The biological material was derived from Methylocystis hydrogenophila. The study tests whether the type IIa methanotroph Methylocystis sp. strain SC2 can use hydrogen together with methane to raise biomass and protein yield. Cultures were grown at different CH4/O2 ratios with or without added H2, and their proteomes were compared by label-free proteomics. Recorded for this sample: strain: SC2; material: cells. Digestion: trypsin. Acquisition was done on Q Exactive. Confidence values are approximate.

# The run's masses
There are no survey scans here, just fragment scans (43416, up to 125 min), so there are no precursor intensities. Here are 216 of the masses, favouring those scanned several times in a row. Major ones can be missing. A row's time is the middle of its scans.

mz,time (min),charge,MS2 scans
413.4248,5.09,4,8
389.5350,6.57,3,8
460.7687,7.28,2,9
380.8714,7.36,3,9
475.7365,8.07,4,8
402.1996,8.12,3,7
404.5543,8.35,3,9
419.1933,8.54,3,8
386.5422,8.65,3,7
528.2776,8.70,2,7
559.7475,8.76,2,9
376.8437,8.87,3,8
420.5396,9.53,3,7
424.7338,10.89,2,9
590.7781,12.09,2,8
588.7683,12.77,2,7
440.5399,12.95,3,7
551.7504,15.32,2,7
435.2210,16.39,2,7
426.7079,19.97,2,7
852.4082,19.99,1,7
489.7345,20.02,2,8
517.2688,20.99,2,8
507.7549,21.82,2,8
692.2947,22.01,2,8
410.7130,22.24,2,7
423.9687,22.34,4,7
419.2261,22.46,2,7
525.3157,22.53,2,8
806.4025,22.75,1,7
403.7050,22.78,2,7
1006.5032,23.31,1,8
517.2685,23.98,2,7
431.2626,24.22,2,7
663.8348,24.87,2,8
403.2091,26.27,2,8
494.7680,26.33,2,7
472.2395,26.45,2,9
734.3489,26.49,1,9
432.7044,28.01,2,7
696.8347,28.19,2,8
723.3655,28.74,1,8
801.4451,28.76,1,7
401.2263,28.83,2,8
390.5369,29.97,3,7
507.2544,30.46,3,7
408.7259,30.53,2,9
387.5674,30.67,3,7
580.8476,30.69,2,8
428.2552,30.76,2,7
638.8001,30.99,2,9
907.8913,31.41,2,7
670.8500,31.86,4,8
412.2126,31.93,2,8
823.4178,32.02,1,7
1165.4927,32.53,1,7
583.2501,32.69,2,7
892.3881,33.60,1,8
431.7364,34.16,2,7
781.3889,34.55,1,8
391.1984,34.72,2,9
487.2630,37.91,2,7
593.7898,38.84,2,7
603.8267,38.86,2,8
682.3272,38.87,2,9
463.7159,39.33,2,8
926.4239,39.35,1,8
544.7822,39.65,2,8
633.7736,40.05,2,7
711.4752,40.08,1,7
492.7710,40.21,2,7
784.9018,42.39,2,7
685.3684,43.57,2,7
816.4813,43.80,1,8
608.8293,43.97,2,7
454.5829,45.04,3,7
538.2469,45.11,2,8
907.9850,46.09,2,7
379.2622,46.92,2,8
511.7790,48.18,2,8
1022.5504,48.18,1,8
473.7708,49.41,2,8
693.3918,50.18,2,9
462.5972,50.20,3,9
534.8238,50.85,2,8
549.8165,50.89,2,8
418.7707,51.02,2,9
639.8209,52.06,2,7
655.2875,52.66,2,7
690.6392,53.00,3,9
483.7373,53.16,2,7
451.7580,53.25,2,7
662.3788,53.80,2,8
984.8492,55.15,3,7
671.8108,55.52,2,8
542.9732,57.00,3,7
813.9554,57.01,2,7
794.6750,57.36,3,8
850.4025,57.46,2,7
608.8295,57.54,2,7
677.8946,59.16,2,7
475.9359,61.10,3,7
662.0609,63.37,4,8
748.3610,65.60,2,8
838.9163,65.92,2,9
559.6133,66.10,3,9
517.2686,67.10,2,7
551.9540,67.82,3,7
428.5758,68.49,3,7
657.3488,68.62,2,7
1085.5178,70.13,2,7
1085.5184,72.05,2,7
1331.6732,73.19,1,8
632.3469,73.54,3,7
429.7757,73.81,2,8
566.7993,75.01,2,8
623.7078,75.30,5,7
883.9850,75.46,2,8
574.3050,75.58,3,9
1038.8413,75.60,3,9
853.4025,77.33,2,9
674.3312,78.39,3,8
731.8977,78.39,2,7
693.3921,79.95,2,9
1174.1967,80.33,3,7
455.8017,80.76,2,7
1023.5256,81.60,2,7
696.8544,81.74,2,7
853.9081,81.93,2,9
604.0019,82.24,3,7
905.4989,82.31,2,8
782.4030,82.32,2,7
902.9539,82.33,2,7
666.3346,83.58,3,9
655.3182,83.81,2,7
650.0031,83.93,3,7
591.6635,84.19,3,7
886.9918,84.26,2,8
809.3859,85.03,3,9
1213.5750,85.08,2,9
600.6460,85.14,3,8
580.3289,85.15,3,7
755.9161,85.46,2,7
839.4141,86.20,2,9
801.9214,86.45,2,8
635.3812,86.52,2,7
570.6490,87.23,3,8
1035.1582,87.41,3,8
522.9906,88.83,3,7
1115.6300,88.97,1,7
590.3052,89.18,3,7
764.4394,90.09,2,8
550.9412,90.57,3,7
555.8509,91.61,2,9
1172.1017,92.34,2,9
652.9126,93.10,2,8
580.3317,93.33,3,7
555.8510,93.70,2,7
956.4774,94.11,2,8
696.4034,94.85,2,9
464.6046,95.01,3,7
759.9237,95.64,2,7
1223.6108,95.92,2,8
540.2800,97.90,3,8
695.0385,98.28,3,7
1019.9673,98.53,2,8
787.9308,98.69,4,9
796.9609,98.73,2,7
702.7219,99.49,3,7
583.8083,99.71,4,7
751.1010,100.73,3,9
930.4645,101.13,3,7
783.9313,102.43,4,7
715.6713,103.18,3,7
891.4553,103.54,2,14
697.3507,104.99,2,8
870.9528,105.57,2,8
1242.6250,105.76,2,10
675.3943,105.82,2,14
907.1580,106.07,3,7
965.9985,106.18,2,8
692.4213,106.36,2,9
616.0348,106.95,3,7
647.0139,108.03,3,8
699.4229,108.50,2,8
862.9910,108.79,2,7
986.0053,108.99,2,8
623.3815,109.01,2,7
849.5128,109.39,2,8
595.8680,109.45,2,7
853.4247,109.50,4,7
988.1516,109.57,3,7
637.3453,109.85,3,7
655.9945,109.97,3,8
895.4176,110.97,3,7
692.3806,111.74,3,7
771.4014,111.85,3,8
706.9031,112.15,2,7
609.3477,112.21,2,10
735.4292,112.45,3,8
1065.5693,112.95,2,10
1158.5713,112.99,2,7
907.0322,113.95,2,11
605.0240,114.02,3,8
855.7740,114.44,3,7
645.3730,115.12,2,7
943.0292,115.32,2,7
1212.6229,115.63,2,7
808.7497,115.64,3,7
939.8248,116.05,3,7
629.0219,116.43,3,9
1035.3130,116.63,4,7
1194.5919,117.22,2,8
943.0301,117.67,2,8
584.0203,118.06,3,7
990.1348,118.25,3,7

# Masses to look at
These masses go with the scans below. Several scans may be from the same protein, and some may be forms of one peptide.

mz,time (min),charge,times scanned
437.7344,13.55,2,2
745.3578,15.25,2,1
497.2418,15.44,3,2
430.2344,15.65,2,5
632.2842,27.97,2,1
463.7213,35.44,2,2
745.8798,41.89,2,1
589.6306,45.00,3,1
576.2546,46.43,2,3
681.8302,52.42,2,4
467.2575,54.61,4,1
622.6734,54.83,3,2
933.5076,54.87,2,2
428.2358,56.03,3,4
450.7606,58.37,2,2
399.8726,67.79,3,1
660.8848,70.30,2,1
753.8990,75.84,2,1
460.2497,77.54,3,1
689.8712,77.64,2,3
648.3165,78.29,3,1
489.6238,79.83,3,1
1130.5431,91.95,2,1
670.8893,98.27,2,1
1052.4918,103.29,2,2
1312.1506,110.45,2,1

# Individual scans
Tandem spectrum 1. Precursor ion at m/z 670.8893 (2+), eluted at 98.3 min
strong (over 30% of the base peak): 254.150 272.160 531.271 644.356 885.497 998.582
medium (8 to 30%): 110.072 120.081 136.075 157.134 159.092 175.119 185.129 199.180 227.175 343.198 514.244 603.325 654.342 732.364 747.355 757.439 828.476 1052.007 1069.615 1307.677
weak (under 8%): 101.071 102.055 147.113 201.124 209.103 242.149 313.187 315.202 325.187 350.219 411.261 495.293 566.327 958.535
Possible sequences:
1) ASLALGALLPQMR [almost certain]
Source protein: M23ase beta-sheet core domain-containing protein (EHO51_15405, A0A3G8M9X0, Methylocystis rosea)
Ions assigned: 175.119 = y1, 531.271 = y4, 644.356 = y5, 757.439 = y6, 828.476 = y7, 885.497 = y8, 998.582 = y9, 1069.615 = y10, 272.160 = b3, 343.198 = b4, 514.244 = y4-NH3, 254.150 = b3-H2O, 325.187 = b4-H2O, 495.293 = b6-H2O, 566.327 = b7-H2O, 315.202 = a4, 157.134 = int. LA-CO, 185.129 = int. LA, 201.124 = int. SL, 242.149 = int. ALG, 313.187 = int. ALGA, 101.071 = Q immonium
Further peaks fit a co-eluting peptide: ILIVHALETDEHPHDLLEEIWR/4 at m/z 670.35, with 227.175 = b2, 603.325 = y4, 732.364 = y5, 958.535 = y7, 1307.677 = y10

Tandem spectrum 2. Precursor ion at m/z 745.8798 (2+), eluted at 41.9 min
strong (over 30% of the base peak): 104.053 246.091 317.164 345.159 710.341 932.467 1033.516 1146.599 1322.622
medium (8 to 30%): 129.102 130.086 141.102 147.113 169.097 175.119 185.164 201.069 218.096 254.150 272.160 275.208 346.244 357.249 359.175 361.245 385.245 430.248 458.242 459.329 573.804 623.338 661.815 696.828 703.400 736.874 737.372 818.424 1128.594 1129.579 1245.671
Possible sequences:
1) GGMVLTNDEDIAKK [almost certain]
Source protein: a variant or close relative of Serine hydroxymethyltransferase (glyA, A0A3G8M4P7, Methylocystis rosea)
Ions assigned: 147.113 = y1, 275.208 = y2, 346.244 = y3, 459.329 = y4, 703.400 = y6, 818.424 = y7, 932.467 = y8, 1033.516 = y9, 1146.599 = y10, 573.804 = y10(2+), 1245.671 = y11, 623.338 = y11(2+), 246.091 = b3, 345.159 = b4, 458.242 = b5, 129.102 = y1-H2O, 130.086 = y1-NH3, 1128.594 = y10-H2O, 1129.579 = y10-NH3, 218.096 = a3, 317.164 = a4, 430.248 = a5, 736.874 = prec-H2O(2+), 737.372 = prec-NH3(2+), 104.053 = M immonium

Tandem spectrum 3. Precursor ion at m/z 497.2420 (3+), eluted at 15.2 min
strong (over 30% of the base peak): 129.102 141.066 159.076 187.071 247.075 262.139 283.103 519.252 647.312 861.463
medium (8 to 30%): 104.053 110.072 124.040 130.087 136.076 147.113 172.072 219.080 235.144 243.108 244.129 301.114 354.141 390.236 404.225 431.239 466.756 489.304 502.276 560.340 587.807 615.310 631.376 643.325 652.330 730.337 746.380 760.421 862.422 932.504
Possible sequences:
1) GEEGNAATEAAVKDK [almost certain]
Source protein: a variant or close relative of Serine hydroxymethyltransferase (glyA, A0A3G8M4P7, Methylocystis rosea)
Ions assigned: 147.113 = y1, 262.139 = y2, 390.236 = y3, 489.304 = y4, 560.340 = y5, 631.376 = y6, 760.421 = y7, 861.463 = y8, 431.239 = y8(2+), 932.504 = y9, 466.756 = y9(2+), 502.276 = y10(2+), 587.807 = y12(2+), 652.330 = y13(2+), 187.071 = b2, 129.102 = y1-H2O, 130.087 = y1-NH3, 244.129 = y2-H2O, 643.325 = y13-H2O(2+), 159.076 = a2, 172.072 = int. GN, 243.108 = int. GNA, 283.103 = int. EGN-H2O, 301.114 = int. EGN

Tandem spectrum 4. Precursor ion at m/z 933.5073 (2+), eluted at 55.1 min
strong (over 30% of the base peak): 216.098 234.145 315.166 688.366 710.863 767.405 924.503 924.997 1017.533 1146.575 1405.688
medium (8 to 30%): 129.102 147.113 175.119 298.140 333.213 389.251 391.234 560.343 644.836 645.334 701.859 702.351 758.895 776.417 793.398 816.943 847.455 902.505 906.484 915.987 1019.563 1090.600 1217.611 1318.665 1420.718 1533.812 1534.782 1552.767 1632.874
Possible sequences:
1) QRHEIELIASENIVSK [almost certain]
Source protein: Serine hydroxymethyltransferase (glyA, A0A3G8M4P7, Methylocystis rosea)
Ions assigned: 147.113 = y1, 234.145 = y2, 333.213 = y3, 560.343 = y5, 776.417 = y7, 847.455 = y8, 793.398 = b6, 906.484 = b7, 1019.563 = b8, 1090.600 = b9, 1420.718 = b12, 710.863 = b12(2+), 1533.812 = b13, 767.405 = b13(2+), 1632.874 = b14, 816.943 = b14(2+), 129.102 = y1-H2O, 644.836 = b11-H2O(2+), 645.334 = b11-NH3(2+), 701.859 = b12-H2O(2+), 702.351 = b12-NH3(2+), 758.895 = b13-NH3(2+), 924.503 = prec-H2O(2+), 924.997 = prec-NH3(2+)
Further peaks fit a co-eluting peptide: SQVFSTAEDNQTAVTIR/2 at m/z 933.96, with 175.119 = y1, 216.098 = b2, 315.166 = b3, 389.251 = y3, 902.505 = y8, 1017.533 = y9, 1146.575 = y10, 1217.611 = y11, 1318.665 = y12, 1405.688 = y13, 1552.767 = y14

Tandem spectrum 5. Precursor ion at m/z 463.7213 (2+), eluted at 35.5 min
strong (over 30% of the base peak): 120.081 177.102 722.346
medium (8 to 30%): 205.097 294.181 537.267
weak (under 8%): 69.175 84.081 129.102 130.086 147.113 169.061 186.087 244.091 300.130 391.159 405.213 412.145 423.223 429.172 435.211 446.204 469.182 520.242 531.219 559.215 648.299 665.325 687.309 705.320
Possible sequences:
1) GFGQNEFK [almost certain]
Source protein: Serine hydroxymethyltransferase (glyA, A0A3G8M4P7, Methylocystis rosea)
Ions assigned: 147.113 = y1, 294.181 = y2, 423.223 = y3, 537.267 = y4, 665.325 = y5, 722.346 = y6, 435.211 = y7(2+), 205.097 = b2, 129.102 = y1-H2O, 130.086 = y1-NH3, 405.213 = y3-H2O, 520.242 = y4-NH3, 648.299 = y5-NH3, 705.320 = y6-NH3, 177.102 = a2, 186.087 = int. GQ, 244.091 = int. NE, 300.130 = int. GQN, 391.159 = int. NEF, 429.172 = int. GQNE, 84.081 = K-NH3 immonium, 120.081 = F immonium

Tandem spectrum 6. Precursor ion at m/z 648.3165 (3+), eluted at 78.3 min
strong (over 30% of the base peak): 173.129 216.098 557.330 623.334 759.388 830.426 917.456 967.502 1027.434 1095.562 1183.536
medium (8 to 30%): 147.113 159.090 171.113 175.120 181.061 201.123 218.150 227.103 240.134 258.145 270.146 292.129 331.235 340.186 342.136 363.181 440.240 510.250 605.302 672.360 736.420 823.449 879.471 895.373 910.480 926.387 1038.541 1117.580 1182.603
Possible sequences:
1) SQSGFFTASLSASDPEIAK [almost certain]
Source protein: Serine hydroxymethyltransferase (glyA, A0A3G8M4P7, Methylocystis rosea)
Ions assigned: 147.113 = y1, 218.150 = y2, 331.235 = y3, 557.330 = y5, 672.360 = y6, 759.388 = y7, 830.426 = y8, 917.456 = y9, 1117.580 = y11, 216.098 = b2, 201.123 = y2-NH3, 227.103 = int. PE, 292.129 = int. SGF, 340.186 = int. PEI

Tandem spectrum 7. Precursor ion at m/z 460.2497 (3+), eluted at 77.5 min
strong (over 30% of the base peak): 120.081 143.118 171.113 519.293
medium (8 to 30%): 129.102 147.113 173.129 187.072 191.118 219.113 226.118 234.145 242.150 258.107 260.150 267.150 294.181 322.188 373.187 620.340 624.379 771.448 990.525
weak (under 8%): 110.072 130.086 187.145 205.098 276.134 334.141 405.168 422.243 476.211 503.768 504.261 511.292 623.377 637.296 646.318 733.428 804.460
Possible sequences:
1) AVAFGEALTPQFK [almost certain]
Source protein: Serine hydroxymethyltransferase (glyA, A0A3G8M4P7, Methylocystis rosea)
Ions assigned: 147.113 = y1, 294.181 = y2, 422.243 = y3, 519.293 = y4, 260.150 = y4(2+), 620.340 = y5, 733.428 = y6, 804.460 = y7, 990.525 = y9, 171.113 = b2, 242.150 = b3, 646.318 = b7, 129.102 = y1-H2O, 130.086 = y1-NH3, 143.118 = a2, 187.072 = int. GE, 191.118 = int. AF-CO, 205.098 = int. FG, 219.113 = int. AF, 226.118 = int. PQ, 258.107 = int. GEA, 276.134 = int. QF, 334.141 = int. FGE, 373.187 = int. PQF, 120.081 = F immonium

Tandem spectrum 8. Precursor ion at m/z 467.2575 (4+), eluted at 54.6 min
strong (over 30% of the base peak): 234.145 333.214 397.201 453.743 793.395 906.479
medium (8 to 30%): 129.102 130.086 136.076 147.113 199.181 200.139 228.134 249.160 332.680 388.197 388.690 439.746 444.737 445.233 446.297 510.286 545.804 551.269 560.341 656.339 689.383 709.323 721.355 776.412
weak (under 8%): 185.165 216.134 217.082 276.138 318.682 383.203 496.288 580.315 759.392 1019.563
The same neutral mass as scan 4, at another charge. The peaks in common include that scan's b6, b7, b8, y1, y2, y3, y5 and y7.
Possible sequences:
1) QRHEIELIASENIVSK [almost certain]
Source protein: Serine hydroxymethyltransferase (glyA, A0A3G8M4P7, Methylocystis rosea)
Ions assigned: 147.113 = y1, 234.145 = y2, 333.214 = y3, 446.297 = y4, 560.341 = y5, 689.383 = y6, 776.412 = y7, 551.269 = b4, 276.138 = b4(2+), 332.680 = b5(2+), 793.395 = b6, 397.201 = b6(2+), 906.479 = b7, 453.743 = b7(2+), 1019.563 = b8, 510.286 = b8(2+), 545.804 = b9(2+), 129.102 = y1-H2O, 130.086 = y1-NH3, 216.134 = y2-H2O, 759.392 = y7-NH3, 388.197 = b6-H2O(2+), 388.690 = b6-NH3(2+), 444.737 = b7-H2O(2+), 445.233 = b7-NH3(2+), 580.315 = b10-H2O(2+), 200.139 = int. NI-CO, 217.082 = int. SE, 228.134 = int. NI

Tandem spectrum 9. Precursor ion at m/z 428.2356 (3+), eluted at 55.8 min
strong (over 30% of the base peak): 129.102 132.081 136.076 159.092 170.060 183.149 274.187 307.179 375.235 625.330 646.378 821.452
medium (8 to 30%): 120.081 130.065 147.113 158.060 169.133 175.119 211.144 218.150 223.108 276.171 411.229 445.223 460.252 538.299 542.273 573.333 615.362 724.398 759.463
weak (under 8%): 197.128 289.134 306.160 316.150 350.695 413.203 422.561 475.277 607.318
Possible sequences:
1) WFKPVSYTVR [almost certain]
Source protein: Serine hydroxymethyltransferase (glyA, A0A3G8M4P7, Methylocystis rosea)
Ions assigned: 175.119 = y1, 274.187 = y2, 375.235 = y3, 538.299 = y4, 625.330 = y5, 724.398 = y6, 821.452 = y7, 411.229 = y7(2+), 475.277 = y8(2+), 607.318 = y5-H2O, 445.223 = b3-NH3, 542.273 = b4-NH3, 306.160 = a2, 422.561 = prec-NH3(3+), 169.133 = int. PV-CO, 197.128 = int. PV, 276.171 = int. FK, 120.081 = F immonium, 136.076 = Y immonium, 159.092 = W immonium

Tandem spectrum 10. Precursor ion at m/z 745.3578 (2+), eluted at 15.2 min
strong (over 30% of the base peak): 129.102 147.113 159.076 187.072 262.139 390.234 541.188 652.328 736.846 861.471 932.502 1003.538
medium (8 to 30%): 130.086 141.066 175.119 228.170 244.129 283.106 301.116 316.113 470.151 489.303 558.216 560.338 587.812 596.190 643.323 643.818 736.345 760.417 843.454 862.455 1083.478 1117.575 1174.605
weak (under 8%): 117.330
Same neutral mass as scan 3, in a different charge state and at about the same time. Shared peaks include scan 3's y3, y4, y5, y7, y8, y9, y12(2+) and y13(2+).
Possible sequences:
1) GEEGNAATEAAVKDK [almost certain]
Source protein: a variant or close relative of Serine hydroxymethyltransferase (glyA, A0A3G8M4P7, Methylocystis rosea)
Ions assigned: 147.113 = y1, 262.139 = y2, 390.234 = y3, 489.303 = y4, 560.338 = y5, 760.417 = y7, 861.471 = y8, 932.502 = y9, 1003.538 = y10, 1117.575 = y11, 1174.605 = y12, 587.812 = y12(2+), 652.328 = y13(2+), 187.072 = b2, 316.113 = b3, 558.216 = b6, 129.102 = y1-H2O, 130.086 = y1-NH3, 244.129 = y2-H2O, 843.454 = y8-H2O, 643.323 = y13-H2O(2+), 643.818 = y13-NH3(2+), 470.151 = b5-NH3, 541.188 = b6-NH3, 159.076 = a2, 736.345 = prec-H2O(2+), 736.846 = prec-NH3(2+), 228.170 = int. VK, 283.106 = int. EGN-H2O, 301.116 = int. EGN

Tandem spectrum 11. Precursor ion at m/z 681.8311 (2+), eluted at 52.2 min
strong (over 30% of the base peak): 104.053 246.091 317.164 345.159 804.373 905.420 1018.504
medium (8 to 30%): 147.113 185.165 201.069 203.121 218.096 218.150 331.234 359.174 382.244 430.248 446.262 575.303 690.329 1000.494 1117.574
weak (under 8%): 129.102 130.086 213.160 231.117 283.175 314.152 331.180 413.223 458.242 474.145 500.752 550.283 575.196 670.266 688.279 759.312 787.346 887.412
Against scan 2, this peptide measures about 128.10 Da lighter. Shared peaks include scan 2's b3, b4, b5 and y1. Moved by the same mass: that scan's y3 to 218.150 (y2 here), y4 to 331.234 (y3 here), y6 to 575.303 (y5 here), y7 to 690.329 (y6 here), y8 to 804.373 (y7 here).
Possible sequences:
1) GGMVLTNDEDIAK [almost certain]
Source protein: a variant or close relative of Serine hydroxymethyltransferase (glyA, A0A3G8M4P7, Methylocystis rosea)
Ions assigned: 147.113 = y1, 218.150 = y2, 331.234 = y3, 446.262 = y4, 575.303 = y5, 690.329 = y6, 804.373 = y7, 905.420 = y8, 1018.504 = y9, 1117.574 = y10, 246.091 = b3, 345.159 = b4, 458.242 = b5, 129.102 = y1-H2O, 130.086 = y1-NH3, 787.346 = y7-NH3, 887.412 = y8-H2O, 1000.494 = y9-H2O, 500.752 = y9-H2O(2+), 550.283 = y10-H2O(2+), 218.096 = a3, 317.164 = a4, 430.248 = a5, 185.165 = int. VL-CO, 203.121 = int. MV-CO, 213.160 = int. VL, 231.117 = int. MV, 474.145 = int. NDED, 104.053 = M immonium

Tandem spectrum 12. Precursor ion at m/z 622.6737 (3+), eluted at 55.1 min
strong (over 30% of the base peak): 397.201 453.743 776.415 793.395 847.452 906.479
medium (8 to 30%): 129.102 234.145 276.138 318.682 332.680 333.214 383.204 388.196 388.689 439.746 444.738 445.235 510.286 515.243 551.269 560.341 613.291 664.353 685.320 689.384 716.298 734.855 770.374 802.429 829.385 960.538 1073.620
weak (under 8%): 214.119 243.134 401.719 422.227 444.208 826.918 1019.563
The same neutral mass as scan 4, in a different charge state and at about the same time. Recurring here: that scan's b6, b7, b8, y2, y3, y5, y7 and y8.
Possible sequences:
1) QRHEIELIASENIVSK [almost certain]
Source protein: Serine hydroxymethyltransferase (glyA, A0A3G8M4P7, Methylocystis rosea)
Ions assigned: 234.145 = y2, 333.214 = y3, 560.341 = y5, 689.384 = y6, 776.415 = y7, 847.452 = y8, 960.538 = y9, 1073.620 = y10, 422.227 = b3, 551.269 = b4, 276.138 = b4(2+), 664.353 = b5, 332.680 = b5(2+), 793.395 = b6, 397.201 = b6(2+), 906.479 = b7, 453.743 = b7(2+), 1019.563 = b8, 510.286 = b8(2+), 129.102 = y1-H2O, 388.196 = b6-H2O(2+), 388.689 = b6-NH3(2+), 444.738 = b7-H2O(2+), 445.235 = b7-NH3(2+), 243.134 = int. EI, 444.208 = int. SENI

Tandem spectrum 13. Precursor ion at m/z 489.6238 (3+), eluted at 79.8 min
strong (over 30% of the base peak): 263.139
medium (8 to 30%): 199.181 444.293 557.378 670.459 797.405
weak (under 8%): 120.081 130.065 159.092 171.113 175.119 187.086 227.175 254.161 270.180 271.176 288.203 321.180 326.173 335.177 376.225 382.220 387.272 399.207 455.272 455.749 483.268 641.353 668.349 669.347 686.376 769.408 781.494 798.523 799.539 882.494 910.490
Possible sequences: no peptide assigned

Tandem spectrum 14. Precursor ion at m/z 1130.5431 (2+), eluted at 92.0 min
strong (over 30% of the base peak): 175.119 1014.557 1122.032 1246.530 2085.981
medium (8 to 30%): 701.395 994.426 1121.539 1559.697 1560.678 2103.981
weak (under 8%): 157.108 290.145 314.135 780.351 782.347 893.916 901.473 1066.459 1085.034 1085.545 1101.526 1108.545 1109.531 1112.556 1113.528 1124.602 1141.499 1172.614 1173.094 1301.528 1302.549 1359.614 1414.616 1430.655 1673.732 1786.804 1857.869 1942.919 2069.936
Possible sequences:
1) RYYGGC(cam)QFVDIAENLAIDR [almost certain]
Source protein: Serine hydroxymethyltransferase (glyA, A0A3G8M4P7, Methylocystis rosea)
Ions assigned: 175.119 = y1, 290.145 = y2, 701.395 = y6, 901.473 = y8, 1014.557 = y9, 2103.981 = y18, 1246.530 = b10, 1359.614 = b11, 1430.655 = b12, 1559.697 = b13, 780.351 = b13(2+), 1673.732 = b14, 893.916 = b15(2+), 1857.869 = b16, 2085.981 = b18, 157.108 = y1-H2O, 1112.556 = y10-NH3, 1121.539 = prec-H2O(2+), 1122.032 = prec-NH3(2+)

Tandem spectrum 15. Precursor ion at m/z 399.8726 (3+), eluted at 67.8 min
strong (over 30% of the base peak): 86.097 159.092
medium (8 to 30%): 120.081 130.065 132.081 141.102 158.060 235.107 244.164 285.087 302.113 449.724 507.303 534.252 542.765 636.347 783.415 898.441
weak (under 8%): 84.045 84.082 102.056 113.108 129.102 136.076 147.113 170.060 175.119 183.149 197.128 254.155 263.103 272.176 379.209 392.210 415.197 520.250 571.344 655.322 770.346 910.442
Possible sequences:
1) IWDFEGFRK [almost certain]
Source protein: Serine hydroxymethyltransferase (glyA, A0A3G8M4P7, Methylocystis rosea)
Ions assigned: 147.113 = y1, 507.303 = y4, 254.155 = y4(2+), 636.347 = y5, 783.415 = y6, 392.210 = y6(2+), 898.441 = y7, 449.724 = y7(2+), 542.765 = y8(2+), 415.197 = b3, 129.102 = y1-H2O, 534.252 = y8-NH3(2+), 272.176 = a2, 235.107 = int. DF-CO, 263.103 = int. DF, 302.113 = int. WD, 84.045 = E-H2O immonium, 84.082 = K-NH3 immonium, 86.097 = L/I immonium, 102.056 = E immonium, 120.081 = F immonium, 159.092 = W immonium

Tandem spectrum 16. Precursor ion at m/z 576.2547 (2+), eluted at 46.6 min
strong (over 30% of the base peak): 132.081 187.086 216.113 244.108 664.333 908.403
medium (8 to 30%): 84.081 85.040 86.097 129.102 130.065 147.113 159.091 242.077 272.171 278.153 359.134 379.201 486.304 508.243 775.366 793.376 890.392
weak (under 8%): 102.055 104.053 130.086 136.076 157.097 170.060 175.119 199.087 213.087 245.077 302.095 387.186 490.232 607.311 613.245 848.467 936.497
Possible sequences:
1) GWDEGVETMK [almost certain]
Source protein: Peptidyl-prolyl cis-trans isomerase (fbp_1, A0A9W6GQU1, Methylocystis echinoides)
Ions assigned: 147.113 = y1, 278.153 = y2, 379.201 = y3, 508.243 = y4, 607.311 = y5, 664.333 = y6, 793.376 = y7, 908.403 = y8, 244.108 = b2, 359.134 = b3, 129.102 = y1-H2O, 130.086 = y1-NH3, 490.232 = y4-H2O, 775.366 = y7-H2O, 890.392 = y8-H2O, 216.113 = a2, 157.097 = int. GV, 245.077 = int. DE, 387.186 = int. GVET, 84.081 = K-NH3 immonium, 102.055 = E immonium, 104.053 = M immonium, 159.091 = W immonium

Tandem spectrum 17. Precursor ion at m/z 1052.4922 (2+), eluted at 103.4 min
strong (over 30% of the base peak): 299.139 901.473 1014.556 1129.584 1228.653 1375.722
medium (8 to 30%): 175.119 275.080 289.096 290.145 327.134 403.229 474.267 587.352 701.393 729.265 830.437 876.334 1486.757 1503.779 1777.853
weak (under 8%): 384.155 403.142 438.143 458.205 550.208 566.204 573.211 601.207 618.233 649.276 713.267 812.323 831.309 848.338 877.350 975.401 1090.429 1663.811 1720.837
Relative to scan 14, this peptide measures about 156.10 Da lighter. Recurring here: that scan's y1, y2, y6, y8 and y9. Moved by the same mass: scan 14's b10 to 1090.429 (b9 here).
Possible sequences:
1) YYGGC(cam)QFVDIAENLAIDR [almost certain]
Source protein: Serine hydroxymethyltransferase (glyA, A0A3G8M4P7, Methylocystis rosea)
Ions assigned: 175.119 = y1, 290.145 = y2, 403.229 = y3, 474.267 = y4, 587.352 = y5, 701.393 = y6, 830.437 = y7, 901.473 = y8, 1014.556 = y9, 1129.584 = y10, 1228.653 = y11, 1375.722 = y12, 1503.779 = y13, 1663.811 = y14, 1720.837 = y15, 1777.853 = y16, 327.134 = b2, 384.155 = b3, 601.207 = b5, 729.265 = b6, 876.334 = b7, 975.401 = b8, 1090.429 = b9, 1486.757 = y13-NH3, 299.139 = a2, 573.211 = a5, 848.338 = a7, 275.080 = int. GGC(cam), 289.096 = int. C(cam)Q, 403.142 = int. GGC(cam)Q, 438.143 = int. YGGC(cam)

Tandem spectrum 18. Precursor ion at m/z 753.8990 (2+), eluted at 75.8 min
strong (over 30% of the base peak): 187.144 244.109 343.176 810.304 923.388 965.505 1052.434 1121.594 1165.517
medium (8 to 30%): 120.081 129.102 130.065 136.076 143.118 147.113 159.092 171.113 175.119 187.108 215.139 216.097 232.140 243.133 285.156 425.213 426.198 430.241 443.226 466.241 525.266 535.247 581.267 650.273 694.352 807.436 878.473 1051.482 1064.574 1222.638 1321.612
Possible sequences:
1) VANTGVSAIIDAYGR [almost certain]
Source protein: Apolipoprotein N-acyltransferase (lnt, A0ABX6EGC1, Methylocystis rosea)
Ions assigned: 175.119 = y1, 232.140 = y2, 466.241 = y4, 581.267 = y5, 694.352 = y6, 807.436 = y7, 878.473 = y8, 965.505 = y9, 1064.574 = y10, 1121.594 = y11, 1222.638 = y12, 171.113 = b2, 285.156 = b3, 443.226 = b5, 425.213 = b5-H2O, 426.198 = b5-NH3, 525.266 = b6-NH3, 143.118 = a2, 187.108 = int. VS, 216.097 = int. NT, 136.076 = Y immonium
Further peaks fit a co-eluting peptide: WGVLELC(cam)DSESGR/2 at m/z 754.34, with 244.109 = b2, 343.176 = b3, 535.247 = y5, 650.273 = y6, 810.304 = y7, 923.388 = y8, 1052.434 = y9, 1165.517 = y10, 1321.612 = y12

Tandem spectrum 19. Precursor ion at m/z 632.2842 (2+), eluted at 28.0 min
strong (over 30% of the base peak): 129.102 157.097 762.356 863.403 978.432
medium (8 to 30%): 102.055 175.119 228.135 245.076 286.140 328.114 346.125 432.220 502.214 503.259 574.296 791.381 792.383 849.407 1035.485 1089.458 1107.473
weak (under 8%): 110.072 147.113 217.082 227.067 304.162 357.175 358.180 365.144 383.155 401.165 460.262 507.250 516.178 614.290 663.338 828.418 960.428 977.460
Possible sequences:
1) GVEDTMGAAQER [almost certain]
Source protein: M23ase beta-sheet core domain-containing protein (EHO51_15405, A0A3G8M9X0, Methylocystis rosea)
Ions assigned: 175.119 = y1, 304.162 = y2, 432.220 = y3, 503.259 = y4, 574.296 = y5, 762.356 = y7, 863.403 = y8, 978.432 = y9, 1107.473 = y10, 157.097 = b2, 286.140 = b3, 401.165 = b4, 502.214 = b5, 1089.458 = b11, 614.290 = y6-NH3, 383.155 = b4-H2O, 129.102 = a2, 217.082 = int. DT, 227.067 = int. ED-H2O, 245.076 = int. ED, 328.114 = int. EDT-H2O, 346.125 = int. EDT, 102.055 = E immonium

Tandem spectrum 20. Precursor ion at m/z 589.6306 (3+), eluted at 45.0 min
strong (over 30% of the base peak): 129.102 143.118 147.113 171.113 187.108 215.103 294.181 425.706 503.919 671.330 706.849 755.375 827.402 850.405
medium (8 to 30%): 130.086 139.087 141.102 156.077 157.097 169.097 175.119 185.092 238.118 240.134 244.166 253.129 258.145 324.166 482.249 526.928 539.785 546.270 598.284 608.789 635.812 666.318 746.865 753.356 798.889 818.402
Possible sequences:
1) LGSPAATSRGFGQNEFK [almost certain]
Source protein: Serine hydroxymethyltransferase (glyA, A0A3G8M4P7, Methylocystis rosea)
Ions assigned: 147.113 = y1, 294.181 = y2, 635.812 = y11(2+), 671.330 = y12(2+), 706.849 = y13(2+), 755.375 = y14(2+), 503.919 = y14(3+), 798.889 = y15(2+), 827.402 = y16(2+), 171.113 = b2, 258.145 = b3, 129.102 = y1-H2O, 130.086 = y1-NH3, 746.865 = y14-NH3(2+), 818.402 = y16-H2O(2+), 240.134 = b3-H2O, 143.118 = a2, 141.102 = int. PA-CO, 157.097 = int. SP-CO, 169.097 = int. PA, 185.092 = int. SP

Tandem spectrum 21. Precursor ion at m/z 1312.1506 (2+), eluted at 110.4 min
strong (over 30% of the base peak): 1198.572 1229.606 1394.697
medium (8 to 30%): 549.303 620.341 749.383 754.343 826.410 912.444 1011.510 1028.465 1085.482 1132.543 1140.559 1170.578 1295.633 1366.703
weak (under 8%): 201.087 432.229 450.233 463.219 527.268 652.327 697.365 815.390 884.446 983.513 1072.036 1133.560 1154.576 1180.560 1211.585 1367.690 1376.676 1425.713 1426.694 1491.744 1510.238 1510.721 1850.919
Possible sequences:
1) FHIEGLESDGLPVPPPSAVAEYVEA [highly likely]
Source protein: Type II toxin-antitoxin system HicB family antitoxin (EHO51_01020, A0A3G8M2T3, Methylocystis rosea)
Ions assigned: 1132.543 = y11, 1229.606 = y12, 1425.713 = y14, 527.268 = b4, 697.365 = b6, 826.410 = b7, 1028.465 = b9, 1085.482 = b10, 1198.572 = b11, 1295.633 = b12, 1394.697 = b13, 1491.744 = b14, 1072.036 = b21(2+), 201.087 = y2-H2O, 463.219 = y4-H2O, 1211.585 = y12-H2O, 1180.560 = b11-H2O, 1376.676 = b13-H2O, 1170.578 = a11, 1366.703 = a13, 450.233 = int. PPPSA, 549.303 = int. PPPSAV

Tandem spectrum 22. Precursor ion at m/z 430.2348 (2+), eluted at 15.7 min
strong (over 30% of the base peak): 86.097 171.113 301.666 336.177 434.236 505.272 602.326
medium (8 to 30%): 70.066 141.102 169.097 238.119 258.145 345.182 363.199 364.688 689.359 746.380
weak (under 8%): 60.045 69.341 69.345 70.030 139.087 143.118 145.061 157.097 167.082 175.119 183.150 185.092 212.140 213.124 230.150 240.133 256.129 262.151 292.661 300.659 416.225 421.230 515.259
Compared with scan 20, the neutral mass is about 907.41 Da lighter. Recurring here: that scan's b2 and b3. Moved by the same mass, divided by the ion's charge: that scan's y14(2+) to 301.666 (y6(2+) here), y15(2+) to 345.182 (y7(2+) here).
Possible sequences:
1) LGSPAATSR [almost certain]
Source protein: Serine hydroxymethyltransferase (glyA, A0A3G8M4P7, Methylocystis rosea)
Ions assigned: 175.119 = y1, 262.151 = y2, 363.199 = y3, 434.236 = y4, 505.272 = y5, 602.326 = y6, 301.666 = y6(2+), 689.359 = y7, 345.182 = y7(2+), 746.380 = y8, 171.113 = b2, 258.145 = b3, 416.225 = y4-H2O, 292.661 = y6-H2O(2+), 336.177 = y7-H2O(2+), 364.688 = y8-H2O(2+), 240.133 = b3-H2O, 143.118 = a2, 230.150 = a3, 421.230 = prec-H2O(2+), 141.102 = int. PA-CO, 145.061 = int. GS, 157.097 = int. SP-CO, 167.082 = int. SP-H2O, 169.097 = int. PA, 185.092 = int. SP, 238.119 = int. SPA-H2O, 256.129 = int. SPA, 60.045 = S immonium, 70.066 = P immonium, 86.097 = L/I immonium

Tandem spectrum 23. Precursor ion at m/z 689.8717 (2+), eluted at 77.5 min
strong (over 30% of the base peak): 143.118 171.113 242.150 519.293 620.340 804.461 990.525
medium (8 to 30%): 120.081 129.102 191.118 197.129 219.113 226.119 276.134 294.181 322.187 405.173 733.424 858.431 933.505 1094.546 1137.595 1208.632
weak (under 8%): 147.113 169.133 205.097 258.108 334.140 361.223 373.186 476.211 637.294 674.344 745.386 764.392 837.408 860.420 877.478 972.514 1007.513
The same neutral mass as scan 7, at another charge and at about the same time. The peaks in common include scan 7's b3, y1, y2, y4, y5, y6, y7 and y9.
Possible sequences:
1) AVAFGEALTPQFK [almost certain]
Source protein: Serine hydroxymethyltransferase (glyA, A0A3G8M4P7, Methylocystis rosea)
Ions assigned: 147.113 = y1, 294.181 = y2, 519.293 = y4, 620.340 = y5, 733.424 = y6, 804.461 = y7, 933.505 = y8, 990.525 = y9, 1137.595 = y10, 1208.632 = y11, 171.113 = b2, 242.150 = b3, 129.102 = y1-H2O, 972.514 = y9-H2O, 143.118 = a2, 191.118 = int. AF-CO, 205.097 = int. FG, 219.113 = int. AF, 226.119 = int. PQ, 258.108 = int. GEA, 276.134 = int. QF, 334.140 = int. FGE, 373.186 = int. PQF, 120.081 = F immonium
Further peaks fit a co-eluting peptide: IAAEHLEIISEDAEDLAAR/3 at m/z 689.35, with 674.344 = y6, 745.386 = y7, 764.392 = b7, 877.478 = b8

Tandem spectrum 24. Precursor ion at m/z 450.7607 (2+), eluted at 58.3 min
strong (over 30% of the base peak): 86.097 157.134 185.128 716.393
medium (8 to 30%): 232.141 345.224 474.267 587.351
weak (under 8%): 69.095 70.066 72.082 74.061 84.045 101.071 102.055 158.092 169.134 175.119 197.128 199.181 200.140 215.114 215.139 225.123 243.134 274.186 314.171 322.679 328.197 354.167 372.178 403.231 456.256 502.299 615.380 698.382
Possible sequences:
1) AIELELGR [almost certain]
Source protein: Serine hydroxymethyltransferase (glyA, A0A3G8M4P7, Methylocystis rosea)
Ions assigned: 175.119 = y1, 232.141 = y2, 345.224 = y3, 474.267 = y4, 587.351 = y5, 716.393 = y6, 185.128 = b2, 314.171 = b3, 158.092 = y1-NH3, 215.114 = y2-NH3, 328.197 = y3-NH3, 456.256 = y4-H2O, 698.382 = y6-H2O, 157.134 = a2, 215.139 = int. IE-CO, 225.123 = int. IE-H2O, 243.134 = int. IE, 354.167 = int. ELE-H2O, 372.178 = int. ELE, 84.045 = E-H2O immonium, 86.097 = L/I immonium, 102.055 = E immonium

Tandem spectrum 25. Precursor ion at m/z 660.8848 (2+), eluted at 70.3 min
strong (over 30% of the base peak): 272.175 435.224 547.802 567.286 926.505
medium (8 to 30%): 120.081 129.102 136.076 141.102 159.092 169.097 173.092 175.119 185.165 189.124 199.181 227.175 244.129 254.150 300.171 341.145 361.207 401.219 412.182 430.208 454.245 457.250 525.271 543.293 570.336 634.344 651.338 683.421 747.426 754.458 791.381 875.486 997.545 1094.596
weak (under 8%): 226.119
Possible sequences:
1) LLPAGDALLANPR [almost certain]
Source protein: Exodeoxyribonuclease 7 large subunit (xseA, A0A3G8M3Y1, Methylocystis rosea)
Ions assigned: 175.119 = y1, 272.175 = y2, 457.250 = y4, 570.336 = y5, 683.421 = y6, 754.458 = y7, 926.505 = y9, 997.545 = y10, 1094.596 = y11, 547.802 = y11(2+), 227.175 = b2, 199.181 = a2, 226.119 = int. PAG, 341.145 = int. PAGD, 412.182 = int. PAGDA, 525.271 = int. PAGDAL

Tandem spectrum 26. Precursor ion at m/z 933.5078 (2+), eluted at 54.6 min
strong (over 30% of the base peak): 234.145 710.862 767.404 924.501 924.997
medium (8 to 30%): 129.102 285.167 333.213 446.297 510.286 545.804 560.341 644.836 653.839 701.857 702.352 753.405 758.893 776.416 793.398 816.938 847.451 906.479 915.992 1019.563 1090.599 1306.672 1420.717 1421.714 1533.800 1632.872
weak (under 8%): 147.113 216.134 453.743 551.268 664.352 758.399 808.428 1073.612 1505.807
Same neutral mass as scan 8, in a different charge state and at about the same time. The peaks in common include scan 8's b8(2+), b9(2+), y1, y2, y3, y4, y5 and y7.
Possible sequences:
1) QRHEIELIASENIVSK [highly likely]
Source protein: Serine hydroxymethyltransferase (glyA, A0A3G8M4P7, Methylocystis rosea)
Ions assigned: 147.113 = y1, 234.145 = y2, 333.213 = y3, 446.297 = y4, 560.341 = y5, 776.416 = y7, 847.451 = y8, 1073.612 = y10, 285.167 = b2, 551.268 = b4, 664.352 = b5, 793.398 = b6, 906.479 = b7, 1019.563 = b8, 510.286 = b8(2+), 1090.599 = b9, 545.804 = b9(2+), 1306.672 = b11, 653.839 = b11(2+), 1420.717 = b12, 710.862 = b12(2+), 1533.800 = b13, 767.404 = b13(2+), 1632.872 = b14, 816.938 = b14(2+), 129.102 = y1-H2O, 216.134 = y2-H2O, 758.399 = y7-H2O, 644.836 = b11-H2O(2+), 701.857 = b12-H2O(2+), 702.352 = b12-NH3(2+), 758.893 = b13-NH3(2+), 808.428 = b14-NH3(2+), 1505.807 = a13, 924.501 = prec-H2O(2+), 924.997 = prec-NH3(2+), 1421.714 = b12 13C

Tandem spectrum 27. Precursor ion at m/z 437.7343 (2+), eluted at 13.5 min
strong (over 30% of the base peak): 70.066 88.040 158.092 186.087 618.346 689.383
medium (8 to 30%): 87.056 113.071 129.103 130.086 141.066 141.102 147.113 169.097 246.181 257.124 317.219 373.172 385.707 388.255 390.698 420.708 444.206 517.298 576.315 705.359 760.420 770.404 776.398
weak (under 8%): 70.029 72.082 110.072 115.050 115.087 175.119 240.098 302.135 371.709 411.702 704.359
Possible sequences:
1) NAATEAAVK [almost certain]
Source protein: Serine hydroxymethyltransferase (glyA, A0A3G8M4P7, Methylocystis rosea)
Ions assigned: 147.113 = y1, 246.181 = y2, 317.219 = y3, 388.255 = y4, 517.298 = y5, 618.346 = y6, 689.383 = y7, 760.420 = y8, 186.087 = b2, 257.124 = b3, 129.103 = y1-H2O, 130.086 = y1-NH3, 371.709 = y8-H2O(2+), 240.098 = b3-NH3, 87.056 = a1, 158.092 = a2, 302.135 = int. ATE, 373.172 = int. AATE, 72.082 = V immonium

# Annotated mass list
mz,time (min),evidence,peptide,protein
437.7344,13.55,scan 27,NAATEAAVK,glyA
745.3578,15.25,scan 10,GEEGNAATEAAVKDK,a variant or close relative of glyA
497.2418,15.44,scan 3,GEEGNAATEAAVKDK,a variant or close relative of glyA
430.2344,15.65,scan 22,LGSPAATSR,glyA
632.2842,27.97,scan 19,GVEDTMGAAQER,M23ase beta-sheet core domain-containing protein (A0A3G8M9X0)
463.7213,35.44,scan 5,GFGQNEFK,glyA
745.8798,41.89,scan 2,GGMVLTNDEDIAKK,a variant or close relative of glyA
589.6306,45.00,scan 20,LGSPAATSRGFGQNEFK,glyA
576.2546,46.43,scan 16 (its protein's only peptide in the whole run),GWDEGVETMK,Peptidyl-prolyl cis-trans isomerase (A0A9W6GQU1) (rests on one peptide)
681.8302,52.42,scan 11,GGMVLTNDEDIAK,a variant or close relative of glyA
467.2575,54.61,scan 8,QRHEIELIASENIVSK,glyA
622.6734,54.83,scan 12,QRHEIELIASENIVSK,glyA
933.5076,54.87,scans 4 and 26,QRHEIELIASENIVSK,glyA
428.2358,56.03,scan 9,WFKPVSYTVR,glyA
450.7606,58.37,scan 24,AIELELGR,glyA
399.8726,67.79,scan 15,IWDFEGFRK,glyA
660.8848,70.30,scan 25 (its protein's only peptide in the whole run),LLPAGDALLANPR,xseA (rests on one peptide)
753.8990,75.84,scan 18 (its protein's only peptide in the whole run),VANTGVSAIIDAYGR,lnt (rests on one peptide)
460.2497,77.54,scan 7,AVAFGEALTPQFK,glyA
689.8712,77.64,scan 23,AVAFGEALTPQFK,glyA
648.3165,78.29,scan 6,SQSGFFTASLSASDPEIAK,glyA
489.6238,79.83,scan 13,unknown,-
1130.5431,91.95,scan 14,RYYGGC(cam)QFVDIAENLAIDR,glyA
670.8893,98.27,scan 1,ASLALGALLPQMR,M23ase beta-sheet core domain-containing protein (A0A3G8M9X0)
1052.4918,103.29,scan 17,YYGGC(cam)QFVDIAENLAIDR,glyA
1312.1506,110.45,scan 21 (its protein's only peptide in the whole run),FHIEGLESDGLPVPPPSAVAEYVEA,Type II toxin-antitoxin system HicB family antitoxin (A0A3G8M2T3) (rests on one peptide)

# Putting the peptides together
- Scans 1 and 19: 2 peptides of M23ase beta-sheet core domain-containing protein (EHO51_15405, A0A3G8M9X0, Methylocystis rosea). These scans cover residues 56-67 and 162-174 of its 455 residues.
- Scans 2, 3, 4, 5, 6, 7, 8, 9, 10, 11, 12, 14, 15, 17, 20, 22, 23, 24, 26 and 27: 15 peptides of Serine hydroxymethyltransferase (glyA, A0A3G8M4P7, Methylocystis rosea) or of its close relatives.